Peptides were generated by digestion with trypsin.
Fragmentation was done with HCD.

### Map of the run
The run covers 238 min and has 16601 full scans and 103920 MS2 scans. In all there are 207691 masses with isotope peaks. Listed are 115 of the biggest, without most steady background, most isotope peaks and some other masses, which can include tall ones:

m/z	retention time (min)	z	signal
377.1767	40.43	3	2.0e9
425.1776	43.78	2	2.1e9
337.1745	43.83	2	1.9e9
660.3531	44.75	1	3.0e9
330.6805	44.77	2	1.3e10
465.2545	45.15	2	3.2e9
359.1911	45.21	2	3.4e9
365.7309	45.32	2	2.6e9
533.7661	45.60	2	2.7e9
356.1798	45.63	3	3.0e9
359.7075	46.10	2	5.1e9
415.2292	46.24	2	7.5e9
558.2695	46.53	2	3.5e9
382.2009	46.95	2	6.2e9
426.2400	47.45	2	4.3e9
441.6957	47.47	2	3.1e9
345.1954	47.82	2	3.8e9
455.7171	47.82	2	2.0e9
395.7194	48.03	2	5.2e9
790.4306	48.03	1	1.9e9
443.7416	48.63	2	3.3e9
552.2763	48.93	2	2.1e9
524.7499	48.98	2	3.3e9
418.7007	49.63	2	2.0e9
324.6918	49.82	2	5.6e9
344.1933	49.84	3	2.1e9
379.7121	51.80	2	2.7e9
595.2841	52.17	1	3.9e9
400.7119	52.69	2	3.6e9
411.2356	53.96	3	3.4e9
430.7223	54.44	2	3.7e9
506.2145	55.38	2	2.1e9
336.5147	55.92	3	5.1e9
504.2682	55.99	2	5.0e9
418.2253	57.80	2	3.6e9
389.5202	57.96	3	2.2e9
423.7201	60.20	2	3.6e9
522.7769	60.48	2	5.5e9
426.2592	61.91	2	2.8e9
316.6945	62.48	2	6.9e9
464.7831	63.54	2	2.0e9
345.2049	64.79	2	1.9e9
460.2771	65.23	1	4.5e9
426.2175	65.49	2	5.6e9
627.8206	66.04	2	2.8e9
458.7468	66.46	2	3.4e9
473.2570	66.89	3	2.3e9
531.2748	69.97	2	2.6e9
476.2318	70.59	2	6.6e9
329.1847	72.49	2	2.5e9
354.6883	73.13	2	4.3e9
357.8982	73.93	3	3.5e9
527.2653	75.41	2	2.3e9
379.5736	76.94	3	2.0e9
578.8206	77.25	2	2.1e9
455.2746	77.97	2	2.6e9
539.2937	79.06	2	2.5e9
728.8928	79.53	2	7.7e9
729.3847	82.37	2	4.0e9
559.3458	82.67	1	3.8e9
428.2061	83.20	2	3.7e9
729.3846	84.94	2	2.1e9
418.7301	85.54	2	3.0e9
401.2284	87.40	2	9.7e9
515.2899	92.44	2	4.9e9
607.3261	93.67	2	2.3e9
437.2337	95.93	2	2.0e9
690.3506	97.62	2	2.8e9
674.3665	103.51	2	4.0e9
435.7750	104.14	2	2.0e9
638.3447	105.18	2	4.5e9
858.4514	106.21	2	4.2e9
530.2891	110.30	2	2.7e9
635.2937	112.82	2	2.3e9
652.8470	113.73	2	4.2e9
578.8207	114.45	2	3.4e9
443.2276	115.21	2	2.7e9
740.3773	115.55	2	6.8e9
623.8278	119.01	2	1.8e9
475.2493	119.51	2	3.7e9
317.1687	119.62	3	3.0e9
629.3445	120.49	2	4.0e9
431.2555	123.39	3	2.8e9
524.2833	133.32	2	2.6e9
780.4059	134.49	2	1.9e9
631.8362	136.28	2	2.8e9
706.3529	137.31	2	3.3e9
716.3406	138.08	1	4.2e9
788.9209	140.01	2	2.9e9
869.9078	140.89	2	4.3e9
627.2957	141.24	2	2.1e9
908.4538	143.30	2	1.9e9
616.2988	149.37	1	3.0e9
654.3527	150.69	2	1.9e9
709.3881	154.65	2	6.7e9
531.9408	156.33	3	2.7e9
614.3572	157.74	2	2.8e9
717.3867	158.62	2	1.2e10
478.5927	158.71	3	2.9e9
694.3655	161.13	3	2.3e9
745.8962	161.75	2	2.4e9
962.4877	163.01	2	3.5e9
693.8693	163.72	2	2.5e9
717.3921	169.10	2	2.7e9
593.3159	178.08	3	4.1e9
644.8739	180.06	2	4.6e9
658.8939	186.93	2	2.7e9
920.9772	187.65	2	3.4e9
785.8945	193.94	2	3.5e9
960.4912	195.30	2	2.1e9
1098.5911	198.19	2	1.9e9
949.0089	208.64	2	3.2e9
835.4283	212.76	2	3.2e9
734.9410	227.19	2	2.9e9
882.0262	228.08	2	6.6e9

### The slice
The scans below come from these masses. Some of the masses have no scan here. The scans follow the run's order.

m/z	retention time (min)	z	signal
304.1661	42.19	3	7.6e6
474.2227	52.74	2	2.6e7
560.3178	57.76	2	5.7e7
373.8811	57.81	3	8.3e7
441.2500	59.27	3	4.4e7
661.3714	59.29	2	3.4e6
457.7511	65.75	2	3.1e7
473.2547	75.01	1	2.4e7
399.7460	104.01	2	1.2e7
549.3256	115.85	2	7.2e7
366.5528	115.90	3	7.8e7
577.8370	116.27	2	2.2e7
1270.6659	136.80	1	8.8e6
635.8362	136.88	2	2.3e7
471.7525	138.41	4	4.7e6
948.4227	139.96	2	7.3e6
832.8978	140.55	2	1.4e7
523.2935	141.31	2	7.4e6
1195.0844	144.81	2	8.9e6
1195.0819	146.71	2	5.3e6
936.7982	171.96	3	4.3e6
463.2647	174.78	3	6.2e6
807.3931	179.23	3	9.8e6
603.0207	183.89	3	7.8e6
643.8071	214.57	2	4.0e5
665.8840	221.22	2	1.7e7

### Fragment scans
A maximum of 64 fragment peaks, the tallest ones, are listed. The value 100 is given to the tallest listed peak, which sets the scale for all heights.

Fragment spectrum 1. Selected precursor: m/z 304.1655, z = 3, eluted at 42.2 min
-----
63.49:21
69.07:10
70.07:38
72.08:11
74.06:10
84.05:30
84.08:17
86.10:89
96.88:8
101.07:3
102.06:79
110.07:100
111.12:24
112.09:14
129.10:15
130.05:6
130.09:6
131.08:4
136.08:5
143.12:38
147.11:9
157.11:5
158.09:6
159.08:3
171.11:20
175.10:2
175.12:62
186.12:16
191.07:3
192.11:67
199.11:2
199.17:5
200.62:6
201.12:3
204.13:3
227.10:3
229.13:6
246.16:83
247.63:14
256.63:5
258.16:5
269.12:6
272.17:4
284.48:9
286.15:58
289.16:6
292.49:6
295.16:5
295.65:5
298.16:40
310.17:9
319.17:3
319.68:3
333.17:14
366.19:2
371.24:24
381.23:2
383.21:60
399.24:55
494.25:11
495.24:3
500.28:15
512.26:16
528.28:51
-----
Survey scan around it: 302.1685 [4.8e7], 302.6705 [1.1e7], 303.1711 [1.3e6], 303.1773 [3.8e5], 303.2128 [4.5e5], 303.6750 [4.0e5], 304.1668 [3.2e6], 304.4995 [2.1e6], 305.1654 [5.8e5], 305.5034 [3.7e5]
Ions assigned: 175.12 (y1 +R); 246.16 (y2 +A); 383.21 (y3 +H); 192.11 (y3^2); 512.26 (y4 +E); 256.63 (y4^2); 286.15 (b2 +RE); 399.24 (b3 +I); 528.28 (b4 +E); 333.17 (b5^2 +H); 157.11 (y1-H2O); 158.09 (y1-NH3); 229.13 (y2-NH3); 366.19 (y3-NH3); 494.25 (y4-H2O); 247.63 (y4-H2O^2); 269.12 (b2-NH3); 381.23 (b3-H2O); 258.16 (a2); 371.24 (a3); 500.28 (a4); 298.16 (parent-H2O^3); 84.05 (imm E-H2O); 86.10 (imm L/I); 102.06 (imm E); 110.07 (imm H); 112.09 (imm R-NH3)
Sequences that fit:
1. REIEHAR (0.90)

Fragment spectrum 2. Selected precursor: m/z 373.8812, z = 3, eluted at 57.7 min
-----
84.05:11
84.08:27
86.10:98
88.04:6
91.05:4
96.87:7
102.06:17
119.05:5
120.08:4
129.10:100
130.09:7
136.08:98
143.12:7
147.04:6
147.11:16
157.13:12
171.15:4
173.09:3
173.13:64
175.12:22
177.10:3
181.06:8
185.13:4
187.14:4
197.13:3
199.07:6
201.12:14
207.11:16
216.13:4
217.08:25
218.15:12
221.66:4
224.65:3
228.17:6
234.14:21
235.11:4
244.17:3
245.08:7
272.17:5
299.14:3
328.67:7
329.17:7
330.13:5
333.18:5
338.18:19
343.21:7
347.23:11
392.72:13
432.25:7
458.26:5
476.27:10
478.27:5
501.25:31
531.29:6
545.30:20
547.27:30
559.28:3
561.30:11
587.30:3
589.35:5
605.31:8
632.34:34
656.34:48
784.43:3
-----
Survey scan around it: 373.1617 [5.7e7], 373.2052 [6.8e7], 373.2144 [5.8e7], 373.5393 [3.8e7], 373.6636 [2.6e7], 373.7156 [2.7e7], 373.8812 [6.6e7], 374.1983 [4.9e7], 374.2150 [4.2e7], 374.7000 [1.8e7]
Ions assigned: 147.11 (y1 +K); 234.14 (y2 +S); 347.23 (y3 +L); 476.27 (y4 +E); 605.31 (y5 +E); 129.10 (y1-H2O); 130.09 (y1-NH3); 216.13 (y2-H2O); 458.26 (y4-H2O); 587.30 (y5-H2O); 84.05 (imm E-H2O); 84.08 (imm K-NH3); 86.10 (imm L/I); 102.06 (imm E)
Sequences that fit:
1. LKTATEELSK (0.99)

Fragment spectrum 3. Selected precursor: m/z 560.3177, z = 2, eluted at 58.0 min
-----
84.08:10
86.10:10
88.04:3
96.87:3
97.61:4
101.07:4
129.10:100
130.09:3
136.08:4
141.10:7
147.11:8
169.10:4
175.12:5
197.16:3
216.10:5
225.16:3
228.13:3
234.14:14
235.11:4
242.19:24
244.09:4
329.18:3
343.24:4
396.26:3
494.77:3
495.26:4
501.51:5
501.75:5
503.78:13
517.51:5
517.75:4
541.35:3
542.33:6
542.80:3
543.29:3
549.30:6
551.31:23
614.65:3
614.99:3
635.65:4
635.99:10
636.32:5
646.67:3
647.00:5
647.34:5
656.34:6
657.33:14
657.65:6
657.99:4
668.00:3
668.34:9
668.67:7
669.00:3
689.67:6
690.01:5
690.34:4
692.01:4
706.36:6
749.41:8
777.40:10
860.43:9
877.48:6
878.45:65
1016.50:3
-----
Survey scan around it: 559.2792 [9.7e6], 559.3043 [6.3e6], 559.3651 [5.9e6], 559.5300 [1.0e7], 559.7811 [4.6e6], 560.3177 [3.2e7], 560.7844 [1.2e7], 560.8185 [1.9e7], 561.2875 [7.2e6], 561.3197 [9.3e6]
Ions assigned: 147.11 (y1 +K); 234.14 (y2 +S); 706.36 (y6); 777.40 (y7 +A); 878.45 (y8 +T); 503.78 (y9^2 +K); 242.19 (b2 +LK); 343.24 (b3 +T); 129.10 (y1-H2O); 130.09 (y1-NH3); 860.43 (y8-H2O); 494.77 (y9-H2O^2); 495.26 (y9-NH3^2); 225.16 (b2-NH3); 396.26 (b4-H2O); 551.31 (parent-H2O^2); 84.08 (imm K-NH3); 86.10 (imm L/I)
Sequences that fit:
1. LKTATEELSK (0.99)

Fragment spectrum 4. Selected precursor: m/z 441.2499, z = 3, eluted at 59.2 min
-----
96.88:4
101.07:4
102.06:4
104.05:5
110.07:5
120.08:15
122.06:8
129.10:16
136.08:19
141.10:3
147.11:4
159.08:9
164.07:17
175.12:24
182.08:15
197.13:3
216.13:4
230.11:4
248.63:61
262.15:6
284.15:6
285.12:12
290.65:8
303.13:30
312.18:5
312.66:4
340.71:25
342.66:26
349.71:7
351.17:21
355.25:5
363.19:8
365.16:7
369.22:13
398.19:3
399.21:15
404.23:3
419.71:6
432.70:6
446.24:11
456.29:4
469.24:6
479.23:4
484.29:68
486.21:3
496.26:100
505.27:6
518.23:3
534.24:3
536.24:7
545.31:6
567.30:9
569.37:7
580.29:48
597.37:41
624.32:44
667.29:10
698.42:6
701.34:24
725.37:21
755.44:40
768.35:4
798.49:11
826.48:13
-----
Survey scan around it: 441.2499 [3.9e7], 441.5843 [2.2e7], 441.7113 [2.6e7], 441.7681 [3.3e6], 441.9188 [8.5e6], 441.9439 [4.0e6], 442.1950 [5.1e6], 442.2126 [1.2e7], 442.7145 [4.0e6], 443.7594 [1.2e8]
Ions assigned: 175.12 (y1 +R); 312.18 (y2 +H); 399.21 (y3 +S); 496.26 (y4 +P); 248.63 (y4^2); 567.30 (y5 +A); 284.15 (y5^2); 624.32 (y6 +G); 312.66 (y6^2); 725.37 (y7 +T); 363.19 (y7^2); 484.29 (b4); 597.37 (b5 +I); 698.42 (b6 +T); 349.71 (b6^2); 755.44 (b7 +G); 826.48 (b8 +A); 479.23 (y4-NH3); 120.08 (b2-NH3^2); 340.71 (b6-H2O^2); 369.22 (b7-H2O^2); 456.29 (a4); 569.37 (a5); 798.49 (a8); 159.08 (int(TG)); 230.11 (int(TGA)); 102.06 (imm E); 110.07 (imm H)
Sequences that fit:
1. RVVEITGAPSHR (0.99)

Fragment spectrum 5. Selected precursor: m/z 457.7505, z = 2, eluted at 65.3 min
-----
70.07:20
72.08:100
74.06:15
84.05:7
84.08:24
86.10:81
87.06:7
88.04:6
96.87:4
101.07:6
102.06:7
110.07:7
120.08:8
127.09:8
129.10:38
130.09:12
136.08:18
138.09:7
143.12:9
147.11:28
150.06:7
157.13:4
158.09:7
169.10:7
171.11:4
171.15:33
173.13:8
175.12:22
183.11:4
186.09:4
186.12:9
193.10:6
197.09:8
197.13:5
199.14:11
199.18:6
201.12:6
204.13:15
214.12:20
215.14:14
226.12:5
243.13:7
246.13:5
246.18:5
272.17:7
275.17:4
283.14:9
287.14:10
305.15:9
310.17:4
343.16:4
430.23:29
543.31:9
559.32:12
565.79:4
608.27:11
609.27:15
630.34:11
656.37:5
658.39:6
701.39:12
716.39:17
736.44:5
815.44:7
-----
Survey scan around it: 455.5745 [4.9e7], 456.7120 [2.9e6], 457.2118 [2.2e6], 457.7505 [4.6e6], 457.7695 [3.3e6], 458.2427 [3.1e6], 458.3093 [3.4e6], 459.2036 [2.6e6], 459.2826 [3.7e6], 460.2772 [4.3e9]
Ions assigned: 147.11 (y1 +K); 204.13 (y2 +G); 430.23 (y4 +PE); 543.31 (y5 +L); 630.34 (y6 +S); 701.39 (y7 +A); 214.12 (b2 +VN); 129.10 (y1-H2O); 130.09 (y1-NH3); 197.09 (b2-NH3); 186.12 (a2); 158.09 (int(NA-CO)); 173.13 (int(SL-CO)); 183.11 (int(SL-H2O)); 186.09 (int(NA)); 201.12 (int(SL)); 70.07 (imm P); 72.08 (imm V); 84.05 (imm E-H2O); 84.08 (imm K-NH3); 86.10 (imm L/I); 87.06 (imm N); 102.06 (imm E)
Sequences that fit:
1. VNASLPEGK (0.99)

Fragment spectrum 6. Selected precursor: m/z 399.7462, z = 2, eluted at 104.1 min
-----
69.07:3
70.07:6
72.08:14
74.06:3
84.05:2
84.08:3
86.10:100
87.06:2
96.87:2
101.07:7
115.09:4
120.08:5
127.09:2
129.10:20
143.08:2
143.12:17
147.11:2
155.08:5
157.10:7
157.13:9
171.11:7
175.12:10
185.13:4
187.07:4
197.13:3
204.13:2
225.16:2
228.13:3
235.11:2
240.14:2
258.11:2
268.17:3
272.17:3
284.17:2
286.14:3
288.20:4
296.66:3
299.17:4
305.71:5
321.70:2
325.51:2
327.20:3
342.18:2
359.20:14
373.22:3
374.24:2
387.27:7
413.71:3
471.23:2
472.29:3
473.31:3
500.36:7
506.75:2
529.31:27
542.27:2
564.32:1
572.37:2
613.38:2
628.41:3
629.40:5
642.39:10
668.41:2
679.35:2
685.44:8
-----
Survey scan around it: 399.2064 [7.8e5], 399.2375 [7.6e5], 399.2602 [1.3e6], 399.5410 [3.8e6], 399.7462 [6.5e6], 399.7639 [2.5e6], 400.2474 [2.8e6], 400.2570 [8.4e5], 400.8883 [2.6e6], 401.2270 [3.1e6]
Ions assigned: 175.12 (y1 +R); 359.20 (y3 +PS); 472.29 (y4 +L); 529.31 (y5 +G); 642.39 (y6 +I); 321.70 (y6^2); 157.10 (b2 +GV); 327.20 (b4 +IG); 342.18 (y3-NH3); 228.13 (y4-NH3^2); 129.10 (a2); 143.12 (int(IG-CO)); 171.11 (int(IG)); 268.17 (int(GLP)); 70.07 (imm P); 72.08 (imm V); 86.10 (imm L/I)
Sequences that fit:
1. GVIGLPSR (0.98)

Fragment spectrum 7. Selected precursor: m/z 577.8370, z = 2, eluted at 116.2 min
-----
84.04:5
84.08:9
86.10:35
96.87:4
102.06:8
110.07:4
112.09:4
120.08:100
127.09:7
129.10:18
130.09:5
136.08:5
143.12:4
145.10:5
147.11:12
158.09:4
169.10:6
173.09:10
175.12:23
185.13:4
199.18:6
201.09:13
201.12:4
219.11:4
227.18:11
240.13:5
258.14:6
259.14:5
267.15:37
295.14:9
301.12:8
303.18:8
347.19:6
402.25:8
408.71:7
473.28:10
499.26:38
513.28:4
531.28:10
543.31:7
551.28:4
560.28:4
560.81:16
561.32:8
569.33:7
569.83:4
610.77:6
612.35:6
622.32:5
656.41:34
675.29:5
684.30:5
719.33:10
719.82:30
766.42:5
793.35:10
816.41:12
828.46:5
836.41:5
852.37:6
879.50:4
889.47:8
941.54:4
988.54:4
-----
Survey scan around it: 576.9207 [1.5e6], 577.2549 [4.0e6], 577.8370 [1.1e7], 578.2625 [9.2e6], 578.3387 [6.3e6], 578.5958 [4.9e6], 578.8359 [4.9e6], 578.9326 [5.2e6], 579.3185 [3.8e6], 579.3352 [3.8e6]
Ions assigned: 175.12 (y1 +R); 656.41 (y6); 828.46 (y8 +GD); 941.54 (y9 +L); 499.26 (b4); 612.35 (b5 +L); 766.42 (b7 +PG); 879.50 (b8 +L); 158.09 (y1-NH3); 259.14 (y2-NH3); 86.10 (imm L/I); 112.09 (imm R-NH3)
Sequences that fit:
1. (+57.02)-RLGDLPGLTR (0.75)

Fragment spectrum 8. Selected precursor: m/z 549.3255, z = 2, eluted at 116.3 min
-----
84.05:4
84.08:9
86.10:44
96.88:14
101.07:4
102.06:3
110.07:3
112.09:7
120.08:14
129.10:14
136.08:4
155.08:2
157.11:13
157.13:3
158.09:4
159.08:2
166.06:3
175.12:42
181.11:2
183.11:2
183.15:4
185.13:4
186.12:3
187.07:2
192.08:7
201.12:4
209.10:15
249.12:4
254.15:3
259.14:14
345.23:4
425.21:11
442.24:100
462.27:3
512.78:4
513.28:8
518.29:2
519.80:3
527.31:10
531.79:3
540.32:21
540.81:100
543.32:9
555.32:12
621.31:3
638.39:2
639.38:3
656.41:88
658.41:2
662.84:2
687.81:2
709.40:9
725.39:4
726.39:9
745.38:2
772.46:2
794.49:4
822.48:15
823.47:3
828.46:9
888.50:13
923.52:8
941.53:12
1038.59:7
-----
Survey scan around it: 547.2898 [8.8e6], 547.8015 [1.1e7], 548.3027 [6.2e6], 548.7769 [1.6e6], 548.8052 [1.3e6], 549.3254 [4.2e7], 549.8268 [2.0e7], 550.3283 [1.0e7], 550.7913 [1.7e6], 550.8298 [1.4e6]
Ions assigned: 175.12 (y1 +R); 543.32 (y5); 656.41 (y6 +L); 828.46 (y8 +GD); 941.53 (y9 +L); 442.24 (b4); 555.32 (b5 +L); 709.40 (b7 +PG); 822.48 (b8 +L); 923.52 (b9 +T); 462.27 (b9^2); 157.11 (y1-H2O); 158.09 (y1-NH3); 259.14 (y2-NH3); 638.39 (y6-H2O); 639.38 (y6-NH3); 425.21 (b4-NH3); 794.49 (a8); 540.32 (parent-H2O^2); 540.81 (parent-NH3^2); 155.08 (int(PG)); 86.10 (imm L/I); 112.09 (imm R-NH3)
Sequences that fit:
1. RLGDLPGLTR (0.99)

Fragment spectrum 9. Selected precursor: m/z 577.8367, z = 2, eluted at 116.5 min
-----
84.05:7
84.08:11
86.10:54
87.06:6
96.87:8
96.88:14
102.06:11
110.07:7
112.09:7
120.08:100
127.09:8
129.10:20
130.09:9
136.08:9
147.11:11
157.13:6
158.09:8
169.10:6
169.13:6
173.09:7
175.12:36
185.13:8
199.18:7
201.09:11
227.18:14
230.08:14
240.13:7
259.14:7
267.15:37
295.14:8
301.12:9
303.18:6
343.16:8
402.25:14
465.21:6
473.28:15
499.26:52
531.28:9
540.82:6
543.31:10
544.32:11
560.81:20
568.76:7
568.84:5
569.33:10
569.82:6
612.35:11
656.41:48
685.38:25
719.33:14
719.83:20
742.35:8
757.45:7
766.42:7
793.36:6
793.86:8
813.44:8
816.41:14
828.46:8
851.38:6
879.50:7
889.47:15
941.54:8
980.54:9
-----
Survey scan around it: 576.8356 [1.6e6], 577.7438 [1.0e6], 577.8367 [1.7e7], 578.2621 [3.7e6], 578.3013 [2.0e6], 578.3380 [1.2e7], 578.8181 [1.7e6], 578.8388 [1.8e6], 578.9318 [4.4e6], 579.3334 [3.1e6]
Against scan 8, the neutral mass is about 57.02 Da heavier. The peaks in common include that scan's y1, y6, y8 and y9. Shifted by that mass: that scan's b4 to 499.26, b5 to 612.35, b7 to 766.42, b8 to 879.50, b9 to 980.54.
Ions assigned: 175.12 (y1 +R); 656.41 (y6); 828.46 (y8 +GD); 941.54 (y9 +L); 499.26 (b4); 612.35 (b5 +L); 766.42 (b7 +PG); 879.50 (b8 +L); 980.54 (b9 +T); 158.09 (y1-NH3); 259.14 (y2-NH3); 568.84 (parent-H2O^2); 86.10 (imm L/I); 112.09 (imm R-NH3)
Sequences that fit:
1. (+57.02)-RLGDLPGLTR (0.75)

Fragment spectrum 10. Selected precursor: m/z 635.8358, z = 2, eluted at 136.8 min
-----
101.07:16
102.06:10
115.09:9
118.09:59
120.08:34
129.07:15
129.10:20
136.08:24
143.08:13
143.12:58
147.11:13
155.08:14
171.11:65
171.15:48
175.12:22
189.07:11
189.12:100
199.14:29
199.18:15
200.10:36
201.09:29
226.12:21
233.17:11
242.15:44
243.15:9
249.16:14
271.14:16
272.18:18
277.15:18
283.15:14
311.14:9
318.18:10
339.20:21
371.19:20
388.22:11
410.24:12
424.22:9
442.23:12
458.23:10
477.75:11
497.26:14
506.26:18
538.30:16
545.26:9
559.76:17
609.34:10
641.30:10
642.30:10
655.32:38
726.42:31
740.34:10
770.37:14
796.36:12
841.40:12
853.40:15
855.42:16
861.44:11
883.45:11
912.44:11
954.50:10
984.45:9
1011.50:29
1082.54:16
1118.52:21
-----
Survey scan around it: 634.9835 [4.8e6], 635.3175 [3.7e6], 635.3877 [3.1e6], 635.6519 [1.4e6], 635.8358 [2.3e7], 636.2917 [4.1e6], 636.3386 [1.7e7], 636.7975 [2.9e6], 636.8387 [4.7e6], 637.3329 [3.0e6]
Ions assigned: 118.09 (y1 +V); 189.12 (y2 +A); 388.22 (y5 +AGA); 726.42 (y8 +PQL); 171.11 (b2 +GL); 242.15 (b3 +A); 371.19 (b4 +E); 458.23 (b5 +S); 545.26 (b6 +S); 642.30 (b7 +P); 770.37 (b8 +Q); 883.45 (b9 +L); 954.50 (b10 +A); 1011.50 (b11 +G); 1082.54 (b12 +A); 143.12 (a2); 200.10 (int(AGA)); 271.14 (int(AGAA)); 339.20 (int(PQL)); 410.24 (int(PQLA)); 538.30 (int(PQLAGA)); 101.07 (imm Q); 102.06 (imm E)
Sequences that fit:
1. GLAESSPQLAGAAV (0.99)

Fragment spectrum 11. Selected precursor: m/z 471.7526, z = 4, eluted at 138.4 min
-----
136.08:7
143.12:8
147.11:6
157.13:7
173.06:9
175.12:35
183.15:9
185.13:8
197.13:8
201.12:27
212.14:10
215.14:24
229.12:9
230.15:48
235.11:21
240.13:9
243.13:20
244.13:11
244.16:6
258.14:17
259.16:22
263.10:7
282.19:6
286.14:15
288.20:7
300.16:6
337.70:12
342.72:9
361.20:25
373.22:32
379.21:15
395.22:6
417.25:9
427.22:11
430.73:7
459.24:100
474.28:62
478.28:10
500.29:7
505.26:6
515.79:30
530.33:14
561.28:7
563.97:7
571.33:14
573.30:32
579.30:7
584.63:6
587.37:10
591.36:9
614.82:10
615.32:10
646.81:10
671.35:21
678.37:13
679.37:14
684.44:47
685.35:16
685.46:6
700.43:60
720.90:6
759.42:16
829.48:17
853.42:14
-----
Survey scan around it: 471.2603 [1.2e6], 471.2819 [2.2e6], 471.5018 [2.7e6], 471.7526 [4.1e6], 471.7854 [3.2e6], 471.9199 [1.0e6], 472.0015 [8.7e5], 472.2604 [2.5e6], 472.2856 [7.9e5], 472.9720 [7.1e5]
Ions assigned: 175.12 (y1 +R); 259.16 (y4^2 +SVR); 373.22 (y6^2 +LD); 430.73 (y7^2 +D); 459.24 (y8^2 +G); 515.79 (y9^2 +L); 573.30 (y10^2 +D); 646.81 (y11^2 +M(+15.99)); 379.21 (b3 +LQH); 478.28 (b4 +V); 591.36 (b5 +L); 853.42 (b7 +M(+15.99)D); 427.22 (b7^2); 500.29 (y4-NH3); 615.32 (y5-NH3); 614.82 (y11-CH4SO^2); 361.20 (b3-H2O); 286.14 (int(DLG))
Sequences that fit:
1. LQHVLM(+15.99)DLGDLDSVRR selected as M+1 (0.99)

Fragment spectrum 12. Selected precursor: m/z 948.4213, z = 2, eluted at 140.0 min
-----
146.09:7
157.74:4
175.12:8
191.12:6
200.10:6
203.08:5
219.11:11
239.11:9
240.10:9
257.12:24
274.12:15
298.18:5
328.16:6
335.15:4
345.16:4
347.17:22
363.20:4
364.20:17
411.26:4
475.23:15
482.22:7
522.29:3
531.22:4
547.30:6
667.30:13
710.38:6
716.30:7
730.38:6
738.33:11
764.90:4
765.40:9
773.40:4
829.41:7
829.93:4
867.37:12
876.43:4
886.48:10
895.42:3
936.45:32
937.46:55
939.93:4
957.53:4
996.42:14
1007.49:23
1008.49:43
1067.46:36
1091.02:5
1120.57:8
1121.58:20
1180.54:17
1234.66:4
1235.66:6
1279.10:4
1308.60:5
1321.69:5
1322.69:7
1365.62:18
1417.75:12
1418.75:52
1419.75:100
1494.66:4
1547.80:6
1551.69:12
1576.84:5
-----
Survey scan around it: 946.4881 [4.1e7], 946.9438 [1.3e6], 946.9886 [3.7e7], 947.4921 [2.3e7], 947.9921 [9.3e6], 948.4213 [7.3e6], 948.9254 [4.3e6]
Ions assigned: 175.12 (y1 +R); 335.15 (y2 +C(+57.02)); 482.22 (y3 +F); 667.30 (y5 +GQ); 738.33 (y6 +A); 867.37 (y7 +E); 996.42 (y8 +E); 1067.46 (y9 +A); 1180.54 (y10 +I); 1308.60 (y11 +Q); 1365.62 (y12 +G); 1494.66 (y13 +E); 1551.69 (y14 +G); 203.08 (b2 +MA); 274.12 (b3 +A); 345.16 (b4 +A); 531.22 (b6 +GE); 716.30 (b8 +GQ); 200.10 (int(AAG)); 257.12 (int(AGQ))
Sequences that fit:
1. MAAAGEGQIAEEAGQFC(+57.02)R (0.99)

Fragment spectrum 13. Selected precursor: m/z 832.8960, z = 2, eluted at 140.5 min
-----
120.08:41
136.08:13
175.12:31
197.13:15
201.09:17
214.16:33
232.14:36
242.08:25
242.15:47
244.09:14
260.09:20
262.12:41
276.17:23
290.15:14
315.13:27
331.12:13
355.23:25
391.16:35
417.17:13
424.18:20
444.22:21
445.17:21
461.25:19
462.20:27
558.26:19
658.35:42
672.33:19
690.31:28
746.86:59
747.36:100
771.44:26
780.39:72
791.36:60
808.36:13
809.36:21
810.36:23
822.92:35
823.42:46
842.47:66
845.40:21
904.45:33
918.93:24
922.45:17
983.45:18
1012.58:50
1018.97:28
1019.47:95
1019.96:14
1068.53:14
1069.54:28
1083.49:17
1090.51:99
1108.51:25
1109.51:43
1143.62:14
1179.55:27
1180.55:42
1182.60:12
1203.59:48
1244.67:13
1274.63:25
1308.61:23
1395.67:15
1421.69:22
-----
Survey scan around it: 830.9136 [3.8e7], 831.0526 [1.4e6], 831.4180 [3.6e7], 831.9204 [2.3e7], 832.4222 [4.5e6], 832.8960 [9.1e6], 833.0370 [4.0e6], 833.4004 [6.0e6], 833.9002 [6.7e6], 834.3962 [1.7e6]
Ions assigned: 175.12 (y1 +R); 276.17 (y2 +T); 461.25 (y4 +AN); 690.31 (y6 +ND); 791.36 (y7 +T); 904.45 (y8 +I); 1019.47 (y9 +D); 1090.51 (y10 +A); 1203.59 (y11 +L); 1274.63 (y12 +A); 262.12 (b2 +FN); 391.16 (b3 +E); 462.20 (b4 +A); 444.22 (y4-NH3); 445.17 (b4-NH3); 558.26 (b5-NH3); 315.13 (int(NEA)); 331.12 (int(TND)); 120.08 (imm F)
Sequences that fit:
1. FNEALADITNDANTR (0.99)

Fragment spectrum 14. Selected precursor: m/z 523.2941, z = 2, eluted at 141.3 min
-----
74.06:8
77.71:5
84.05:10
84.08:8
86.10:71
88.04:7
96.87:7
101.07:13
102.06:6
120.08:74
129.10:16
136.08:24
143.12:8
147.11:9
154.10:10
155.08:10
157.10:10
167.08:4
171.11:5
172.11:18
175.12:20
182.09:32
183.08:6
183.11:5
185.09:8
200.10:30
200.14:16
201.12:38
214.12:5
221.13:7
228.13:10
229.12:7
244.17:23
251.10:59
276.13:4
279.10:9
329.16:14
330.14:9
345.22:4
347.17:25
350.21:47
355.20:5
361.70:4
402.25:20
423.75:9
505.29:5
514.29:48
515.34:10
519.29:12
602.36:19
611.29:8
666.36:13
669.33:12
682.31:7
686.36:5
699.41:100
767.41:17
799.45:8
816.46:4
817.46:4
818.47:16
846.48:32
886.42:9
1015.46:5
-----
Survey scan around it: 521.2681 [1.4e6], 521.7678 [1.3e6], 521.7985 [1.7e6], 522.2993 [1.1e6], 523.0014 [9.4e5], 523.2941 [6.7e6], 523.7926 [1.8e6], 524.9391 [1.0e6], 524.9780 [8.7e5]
Ions assigned: 175.12 (y1 +R); 345.22 (y3 +GL); 402.25 (y4 +G); 602.36 (y6 +SI); 699.41 (y7 +P); 350.21 (y7^2); 846.48 (y8 +F); 423.75 (y8^2); 200.10 (b2 +QA); 347.17 (b3 +F); 182.09 (b2-H2O); 183.08 (b2-NH3); 329.16 (b3-H2O); 330.14 (b3-NH3); 101.07 (a1); 172.11 (a2); 514.29 (parent-H2O^2); 143.12 (int(IG-CO)); 157.10 (int(PS-CO)); 167.08 (int(PS-H2O)); 171.11 (int(IG)); 183.11 (int(SI-H2O)); 185.09 (int(PS)); 201.12 (int(SI)); 228.13 (int(IGG)); 355.20 (int(PSIG)); 84.05 (imm Q-NH3); 86.10 (imm L/I); 120.08 (imm F)
Sequences that fit:
1. QAFPSIGGLR (0.99)

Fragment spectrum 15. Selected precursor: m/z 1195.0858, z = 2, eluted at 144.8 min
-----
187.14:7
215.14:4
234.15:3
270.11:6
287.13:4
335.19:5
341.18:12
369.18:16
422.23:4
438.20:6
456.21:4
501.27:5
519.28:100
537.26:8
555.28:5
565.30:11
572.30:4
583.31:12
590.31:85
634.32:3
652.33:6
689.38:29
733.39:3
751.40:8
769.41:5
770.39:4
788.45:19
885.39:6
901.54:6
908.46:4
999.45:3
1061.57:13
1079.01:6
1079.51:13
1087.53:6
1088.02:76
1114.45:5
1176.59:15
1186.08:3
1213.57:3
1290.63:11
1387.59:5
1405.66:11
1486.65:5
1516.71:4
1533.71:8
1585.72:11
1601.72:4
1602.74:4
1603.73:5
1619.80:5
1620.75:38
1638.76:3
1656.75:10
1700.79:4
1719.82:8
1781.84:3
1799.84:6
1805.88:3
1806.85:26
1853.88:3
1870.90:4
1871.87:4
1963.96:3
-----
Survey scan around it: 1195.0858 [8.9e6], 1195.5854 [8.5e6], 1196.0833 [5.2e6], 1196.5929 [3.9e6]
Ions assigned: 234.15 (y2 +SK); 335.19 (y3 +T); 422.23 (y4 +S); 519.28 (y5 +P); 590.31 (y6 +A); 689.38 (y7 +V); 788.45 (y8 +V); 901.54 (y9 +I); 1061.57 (y10 +C(+57.02)); 1176.59 (y11 +N(+0.98)); 1290.63 (y12 +N); 1405.66 (y13 +D); 1533.71 (y14 +Q); 1620.75 (y15 +S); 1719.82 (y16 +V); 1806.85 (y17 +S); 1088.02 (y21^2); 215.14 (b2 +TL); 583.31 (b6); 769.41 (b8 +SV); 1213.57 (b12); 1601.72 (b15 +N(+0.98)C(+57.02)I); 1700.79 (b16 +V); 1799.84 (b17 +V); 501.27 (y5-H2O); 572.30 (y6-H2O); 1602.74 (y15-H2O); 1603.73 (y15-NH3); 1079.01 (y21-H2O^2); 1079.51 (y21-NH3^2); 565.30 (b6-H2O); 652.33 (b7-H2O); 751.40 (b8-H2O); 1781.84 (b17-H2O); 187.14 (a2); 1186.08 (parent-H2O^2); 270.11 (int(PDG)); 369.18 (int(PDGV)); 456.21 (int(PDGVS))
Sequences that fit:
1. TLPDGVSVSQDNN(+0.98)C(+57.02)IVVAPSTSK (0.99)

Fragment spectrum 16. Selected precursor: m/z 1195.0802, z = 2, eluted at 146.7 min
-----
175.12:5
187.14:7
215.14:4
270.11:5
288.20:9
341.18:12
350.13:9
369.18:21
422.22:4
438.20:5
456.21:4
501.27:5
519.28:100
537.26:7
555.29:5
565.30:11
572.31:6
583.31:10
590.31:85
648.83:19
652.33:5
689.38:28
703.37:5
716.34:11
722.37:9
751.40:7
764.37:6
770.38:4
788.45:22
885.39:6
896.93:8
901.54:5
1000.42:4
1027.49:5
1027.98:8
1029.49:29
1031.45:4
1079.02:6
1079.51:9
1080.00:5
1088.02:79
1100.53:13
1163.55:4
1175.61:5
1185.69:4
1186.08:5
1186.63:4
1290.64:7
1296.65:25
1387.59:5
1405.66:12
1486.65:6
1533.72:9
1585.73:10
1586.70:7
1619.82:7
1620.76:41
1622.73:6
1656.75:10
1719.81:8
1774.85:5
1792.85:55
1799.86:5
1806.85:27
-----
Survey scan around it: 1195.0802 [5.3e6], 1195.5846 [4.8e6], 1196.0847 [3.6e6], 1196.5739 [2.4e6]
Same precursor as scan 15, but 2 min later. A modification may sit on another residue here, which would move the fragments between the two sites. Recurring here: that scan's y9, y12, y13, y14, y15, y16, y17 and y21^2.
Ions assigned: 422.22 (y4); 519.28 (y5 +P); 590.31 (y6 +A); 689.38 (y7 +V); 788.45 (y8 +V); 901.54 (y9 +I); 1175.61 (y11 +NC(+57.02)); 1290.64 (y12 +N(+0.98)); 1405.66 (y13 +D); 1533.72 (y14 +Q); 1620.76 (y15 +S); 1719.81 (y16 +V); 1806.85 (y17 +S); 1088.02 (y21^2); 215.14 (b2 +TL); 583.31 (b6); 1799.86 (b17); 501.27 (y5-H2O); 572.31 (y6-H2O); 1079.02 (y21-H2O^2); 1079.51 (y21-NH3^2); 565.30 (b6-H2O); 652.33 (b7-H2O); 751.40 (b8-H2O); 187.14 (a2); 1186.08 (parent-H2O^2); 270.11 (int(PDG)); 369.18 (int(PDGV))
Sequences that fit:
1. TLPDGVSVSQDN(+0.98)NC(+57.02)IVVAPSTSK (0.95)
2. TLPDGVSVSQDNN(+0.98)C(+57.02)IVVAPSTSK (0.05)

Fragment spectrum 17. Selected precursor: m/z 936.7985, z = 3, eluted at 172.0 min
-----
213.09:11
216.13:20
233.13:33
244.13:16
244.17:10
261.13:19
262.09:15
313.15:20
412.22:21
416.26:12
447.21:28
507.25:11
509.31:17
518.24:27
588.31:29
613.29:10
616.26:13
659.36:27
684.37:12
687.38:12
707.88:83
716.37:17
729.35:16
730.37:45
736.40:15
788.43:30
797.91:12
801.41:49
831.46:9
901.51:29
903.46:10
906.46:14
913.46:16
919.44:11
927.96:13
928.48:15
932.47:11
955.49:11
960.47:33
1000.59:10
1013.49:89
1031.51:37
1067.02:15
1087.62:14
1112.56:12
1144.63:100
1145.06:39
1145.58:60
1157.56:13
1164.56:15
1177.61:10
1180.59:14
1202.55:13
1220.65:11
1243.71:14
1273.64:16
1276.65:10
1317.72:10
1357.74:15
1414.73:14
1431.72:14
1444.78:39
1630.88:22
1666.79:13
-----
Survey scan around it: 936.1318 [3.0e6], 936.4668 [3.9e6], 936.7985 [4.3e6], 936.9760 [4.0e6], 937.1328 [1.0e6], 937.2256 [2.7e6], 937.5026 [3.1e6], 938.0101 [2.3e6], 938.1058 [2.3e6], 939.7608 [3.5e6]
Ions assigned: 801.41 (y7); 1013.49 (y9 +PD); 507.25 (y9^2); 1112.56 (y10 +V); 1666.79 (y15); 1180.59 (y22^2); 1273.64 (y23^2 +W); 261.13 (b2 +M(+15.99)I); 447.21 (b3 +W); 518.24 (b4 +A); 1145.06 (b21^2); 233.13 (a2)
Sequences that fit:
1. M(+15.99)IWAPSNPVKPDVDQVPDPVSDLDR selected as M+2 (0.90)

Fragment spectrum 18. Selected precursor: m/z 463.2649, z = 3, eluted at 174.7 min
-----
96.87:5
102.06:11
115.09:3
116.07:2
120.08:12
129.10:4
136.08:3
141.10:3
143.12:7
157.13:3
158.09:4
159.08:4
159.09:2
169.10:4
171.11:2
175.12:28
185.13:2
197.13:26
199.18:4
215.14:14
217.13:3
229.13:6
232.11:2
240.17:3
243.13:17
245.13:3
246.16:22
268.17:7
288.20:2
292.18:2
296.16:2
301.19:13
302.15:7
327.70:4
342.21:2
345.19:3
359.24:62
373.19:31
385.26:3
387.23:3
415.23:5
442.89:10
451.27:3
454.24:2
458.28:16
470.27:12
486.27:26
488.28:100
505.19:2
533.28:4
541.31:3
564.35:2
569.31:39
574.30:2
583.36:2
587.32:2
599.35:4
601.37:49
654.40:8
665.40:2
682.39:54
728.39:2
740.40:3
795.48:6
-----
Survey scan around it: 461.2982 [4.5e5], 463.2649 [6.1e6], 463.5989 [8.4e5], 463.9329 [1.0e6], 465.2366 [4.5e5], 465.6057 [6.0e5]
Ions assigned: 175.12 (y1 +R); 246.16 (y2 +A); 359.24 (y3 +I); 488.28 (y4 +E); 601.37 (y5 +L); 301.19 (y5^2); 171.11 (b1 +(+57.02)-L); 302.15 (b2 +M); 373.19 (b3 +A); 158.09 (y1-NH3); 229.13 (y2-NH3); 342.21 (y3-NH3); 470.27 (y4-H2O); 583.36 (y5-H2O); 292.18 (y5-H2O^2); 143.12 (a1); 345.19 (a3); 141.10 (int(AP-CO)); 157.13 (int(IA-CO)); 169.10 (int(AP)); 185.13 (int(IA)); 215.14 (int(LE-CO)); 217.13 (int(PF-CO)); 243.13 (int(LE)); 245.13 (int(PF)); 415.23 (int(PFGI)); 102.06 (imm E); 120.08 (imm F)
Sequences that fit:
1. (+57.02)-LMAPFGILEIAR (0.90)

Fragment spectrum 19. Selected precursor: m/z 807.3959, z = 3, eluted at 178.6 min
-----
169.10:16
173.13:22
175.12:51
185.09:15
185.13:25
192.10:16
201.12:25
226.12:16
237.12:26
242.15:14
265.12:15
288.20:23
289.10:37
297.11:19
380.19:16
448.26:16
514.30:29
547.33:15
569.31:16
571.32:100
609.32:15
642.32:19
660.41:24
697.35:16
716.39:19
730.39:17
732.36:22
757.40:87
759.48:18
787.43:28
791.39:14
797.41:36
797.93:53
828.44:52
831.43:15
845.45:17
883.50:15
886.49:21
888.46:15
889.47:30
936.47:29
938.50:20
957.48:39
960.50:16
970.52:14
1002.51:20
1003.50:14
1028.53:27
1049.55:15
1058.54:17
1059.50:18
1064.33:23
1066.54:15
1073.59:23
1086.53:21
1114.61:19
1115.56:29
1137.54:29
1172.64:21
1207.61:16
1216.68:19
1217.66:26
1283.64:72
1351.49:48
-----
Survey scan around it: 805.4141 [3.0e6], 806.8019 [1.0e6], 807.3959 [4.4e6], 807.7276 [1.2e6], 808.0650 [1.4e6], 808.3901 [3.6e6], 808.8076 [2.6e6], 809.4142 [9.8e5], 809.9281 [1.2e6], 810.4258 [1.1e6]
Ions assigned: 175.12 (y1 +R); 514.30 (y4 +PLE); 571.32 (y5 +G); 757.40 (y6 +W); 828.44 (y7 +A); 957.48 (y8 +E); 1028.53 (y9 +A); 1115.56 (y10 +S); 1283.64 (y12 +PA); 642.32 (y12^2); 888.46 (y16^2); 1002.51 (y18^2 +EV); 1066.54 (y19^2 +Q); 289.10 (b3 +GAC(+57.02)); 1137.54 (b10); 380.19 (int(IEH))
Sequences that fit:
1. GAC(+57.02)QEVIEHLPASAEAWGPLER (0.99)

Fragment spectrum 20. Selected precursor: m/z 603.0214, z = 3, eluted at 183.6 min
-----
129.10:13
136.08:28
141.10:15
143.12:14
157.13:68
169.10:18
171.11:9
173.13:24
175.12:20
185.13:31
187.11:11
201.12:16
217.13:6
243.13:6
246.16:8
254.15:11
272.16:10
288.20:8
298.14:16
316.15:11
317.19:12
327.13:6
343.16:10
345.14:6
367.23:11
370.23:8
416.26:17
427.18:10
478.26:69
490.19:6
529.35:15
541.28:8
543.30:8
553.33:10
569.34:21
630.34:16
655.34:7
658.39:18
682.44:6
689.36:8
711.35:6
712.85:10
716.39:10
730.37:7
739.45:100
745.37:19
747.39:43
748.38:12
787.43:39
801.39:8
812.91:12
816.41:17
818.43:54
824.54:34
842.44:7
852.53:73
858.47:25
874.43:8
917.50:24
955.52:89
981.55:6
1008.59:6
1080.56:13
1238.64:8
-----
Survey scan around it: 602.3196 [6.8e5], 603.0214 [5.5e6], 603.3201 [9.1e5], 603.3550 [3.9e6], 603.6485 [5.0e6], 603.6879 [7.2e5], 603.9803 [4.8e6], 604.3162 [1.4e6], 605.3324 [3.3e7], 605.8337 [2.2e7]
Ions assigned: 175.12 (y1 +R); 246.16 (y2 +A); 317.19 (y3 +A); 416.26 (y4 +V); 529.35 (y5 +L); 658.39 (y6 +E); 787.43 (y7 +E); 858.47 (y8 +A); 955.52 (y9 +P); 478.26 (y9^2); 569.34 (b5); 739.45 (b7 +LG); 370.23 (b7^2); 852.53 (b8 +L); 824.54 (a8); 141.10 (int(PA-CO)); 143.12 (int(VA-CO)); 169.10 (int(PA)); 171.11 (int(VA)); 243.13 (int(EL)); 298.14 (int(PAE)); 427.18 (int(PAEE))
Sequences that fit:
1. RVAELLGLPAEELVAAR (0.99)

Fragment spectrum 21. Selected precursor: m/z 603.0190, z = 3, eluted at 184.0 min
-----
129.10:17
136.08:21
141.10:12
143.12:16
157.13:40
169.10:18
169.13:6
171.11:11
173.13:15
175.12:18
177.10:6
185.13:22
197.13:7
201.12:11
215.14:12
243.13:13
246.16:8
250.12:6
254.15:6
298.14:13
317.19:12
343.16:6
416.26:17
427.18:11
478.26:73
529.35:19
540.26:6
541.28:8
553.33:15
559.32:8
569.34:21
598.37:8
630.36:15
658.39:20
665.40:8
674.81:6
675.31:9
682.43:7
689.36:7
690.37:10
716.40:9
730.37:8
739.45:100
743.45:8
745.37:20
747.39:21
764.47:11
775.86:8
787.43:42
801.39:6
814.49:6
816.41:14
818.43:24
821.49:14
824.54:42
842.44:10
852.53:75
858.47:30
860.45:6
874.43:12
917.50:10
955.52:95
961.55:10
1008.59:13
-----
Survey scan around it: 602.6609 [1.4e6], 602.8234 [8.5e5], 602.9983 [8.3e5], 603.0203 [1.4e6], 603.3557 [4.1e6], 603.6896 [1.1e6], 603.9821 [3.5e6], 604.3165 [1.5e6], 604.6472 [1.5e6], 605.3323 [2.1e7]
Same precursor as scan 20 and at about the same time. The peaks in common include that scan's y3, y4, y5, y6, y7, y8, y9 and y9^2.
Ions assigned: 175.12 (y1 +R); 246.16 (y2 +A); 317.19 (y3 +A); 416.26 (y4 +V); 529.35 (y5 +L); 658.39 (y6 +E); 787.43 (y7 +E); 858.47 (y8 +A); 955.52 (y9 +P); 478.26 (y9^2); 569.34 (b5); 739.45 (b7 +LG); 852.53 (b8 +L); 665.40 (b6-NH3); 824.54 (a8); 141.10 (int(PA-CO)); 143.12 (int(VA-CO)); 169.10 (int(PA)); 171.11 (int(VA)); 215.14 (int(EL-CO)); 243.13 (int(EL)); 298.14 (int(PAE)); 427.18 (int(PAEE)); 540.26 (int(PAEEL))
Sequences that fit:
1. RVAELLGLPAEELVAAR (0.99)

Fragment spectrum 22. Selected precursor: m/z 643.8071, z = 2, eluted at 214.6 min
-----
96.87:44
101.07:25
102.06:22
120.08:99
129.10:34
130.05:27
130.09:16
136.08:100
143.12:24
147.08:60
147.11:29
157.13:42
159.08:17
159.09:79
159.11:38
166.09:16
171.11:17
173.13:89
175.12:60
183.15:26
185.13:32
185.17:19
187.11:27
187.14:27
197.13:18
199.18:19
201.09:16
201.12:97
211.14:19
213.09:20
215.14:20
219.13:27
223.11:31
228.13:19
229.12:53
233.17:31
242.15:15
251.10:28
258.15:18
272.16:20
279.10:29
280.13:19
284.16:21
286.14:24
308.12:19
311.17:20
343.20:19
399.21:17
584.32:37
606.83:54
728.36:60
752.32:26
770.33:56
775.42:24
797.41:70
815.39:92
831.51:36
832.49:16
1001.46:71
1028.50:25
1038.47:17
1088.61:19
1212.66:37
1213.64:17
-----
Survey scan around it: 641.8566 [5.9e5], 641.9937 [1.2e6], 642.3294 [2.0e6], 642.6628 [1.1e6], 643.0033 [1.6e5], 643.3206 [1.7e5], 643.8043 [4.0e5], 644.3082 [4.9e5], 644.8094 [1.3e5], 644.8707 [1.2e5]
Ions assigned: no ion series assigned
Sequences that fit: none found

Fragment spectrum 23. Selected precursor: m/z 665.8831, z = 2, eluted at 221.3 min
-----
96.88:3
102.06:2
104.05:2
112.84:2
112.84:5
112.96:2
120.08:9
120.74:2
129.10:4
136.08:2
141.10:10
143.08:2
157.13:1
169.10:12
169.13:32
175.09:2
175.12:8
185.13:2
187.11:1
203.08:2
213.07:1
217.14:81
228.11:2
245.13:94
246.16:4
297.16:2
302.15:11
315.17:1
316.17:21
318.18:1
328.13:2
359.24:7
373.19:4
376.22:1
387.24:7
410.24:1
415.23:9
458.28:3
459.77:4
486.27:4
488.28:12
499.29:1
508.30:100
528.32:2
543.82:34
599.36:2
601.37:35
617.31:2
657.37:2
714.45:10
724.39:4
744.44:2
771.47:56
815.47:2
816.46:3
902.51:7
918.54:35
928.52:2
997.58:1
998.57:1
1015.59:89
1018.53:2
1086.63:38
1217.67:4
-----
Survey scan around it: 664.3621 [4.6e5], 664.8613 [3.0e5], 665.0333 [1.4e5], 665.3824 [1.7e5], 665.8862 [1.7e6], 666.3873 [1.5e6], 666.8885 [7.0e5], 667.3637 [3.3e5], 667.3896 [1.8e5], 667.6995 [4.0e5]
Compared with scan 18, this peptide measures about 57.02 Da lighter. Shared peaks include that scan's y1, y2, y3, y4 and y5. Moved by the same mass: that scan's b2 to 245.13, b3 to 316.17.
Ions assigned: 175.12 (y1 +R); 246.16 (y2 +A); 359.24 (y3 +I); 488.28 (y4 +E); 601.37 (y5 +L); 714.45 (y6 +I); 771.47 (y7 +G); 918.54 (y8 +F); 459.77 (y8^2); 1015.59 (y9 +P); 508.30 (y9^2); 1086.63 (y10 +A); 543.82 (y10^2); 1217.67 (y11 +M); 245.13 (b2 +LM); 316.17 (b3 +A); 617.31 (b6 +PFG); 997.58 (y9-H2O); 998.57 (y9-NH3); 499.29 (y9-H2O^2); 217.14 (a2); 657.37 (parent-NH3^2); 141.10 (int(AP-CO)); 157.13 (int(IA-CO)); 169.10 (int(AP)); 175.09 (int(MA-CO)); 185.13 (int(IA)); 203.08 (int(MA)); 302.15 (int(PFG)); 318.18 (int(FGI)); 373.19 (int(APFG)); 415.23 (int(PFGI)); 528.32 (int(PFGIL)); 104.05 (imm M); 120.08 (imm F)
Sequences that fit:
1. LMAPFGILEIAR (0.99)
Further peaks fit a co-eluting peptide: AAATISANASAIIR, charge 2, m/z 665.38; its peaks: 143.08 (b2); 315.17 (b4); 744.44 (y7); 815.47 (y8); 902.51 (y9)

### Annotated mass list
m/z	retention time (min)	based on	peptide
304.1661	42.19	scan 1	REIEHAR
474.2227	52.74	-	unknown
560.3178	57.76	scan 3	LKTATEELSK
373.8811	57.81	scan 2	LKTATEELSK
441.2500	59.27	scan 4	RVVEITGAPSHR
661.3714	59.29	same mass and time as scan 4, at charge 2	RVVEITGAPSHR
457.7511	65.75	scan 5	VNASLPEGK
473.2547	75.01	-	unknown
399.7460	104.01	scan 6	GVIGLPSR
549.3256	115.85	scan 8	RLGDLPGLTR
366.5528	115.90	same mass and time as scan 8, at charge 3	RLGDLPGLTR
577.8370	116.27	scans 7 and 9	(+57.02)-RLGDLPGLTR (uncertain)
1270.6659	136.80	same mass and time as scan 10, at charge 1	GLAESSPQLAGAAV
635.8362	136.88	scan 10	GLAESSPQLAGAAV
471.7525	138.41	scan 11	LQHVLM(+15.99)DLGDLDSVRR selected as M+1
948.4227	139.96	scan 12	MAAAGEGQIAEEAGQFC(+57.02)R
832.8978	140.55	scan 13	FNEALADITNDANTR
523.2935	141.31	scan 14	QAFPSIGGLR
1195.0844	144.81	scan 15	TLPDGVSVSQDNN(+0.98)C(+57.02)IVVAPSTSK
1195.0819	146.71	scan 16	TLPDGVSVSQDN(+0.98)NC(+57.02)IVVAPSTSK (site uncertain)
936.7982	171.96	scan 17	M(+15.99)IWAPSNPVKPDVDQVPDPVSDLDR selected as M+2
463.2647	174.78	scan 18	(+57.02)-LMAPFGILEIAR
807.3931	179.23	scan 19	GAC(+57.02)QEVIEHLPASAEAWGPLER
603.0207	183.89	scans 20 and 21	RVAELLGLPAEELVAAR
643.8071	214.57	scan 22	unknown
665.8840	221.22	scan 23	LMAPFGILEIAR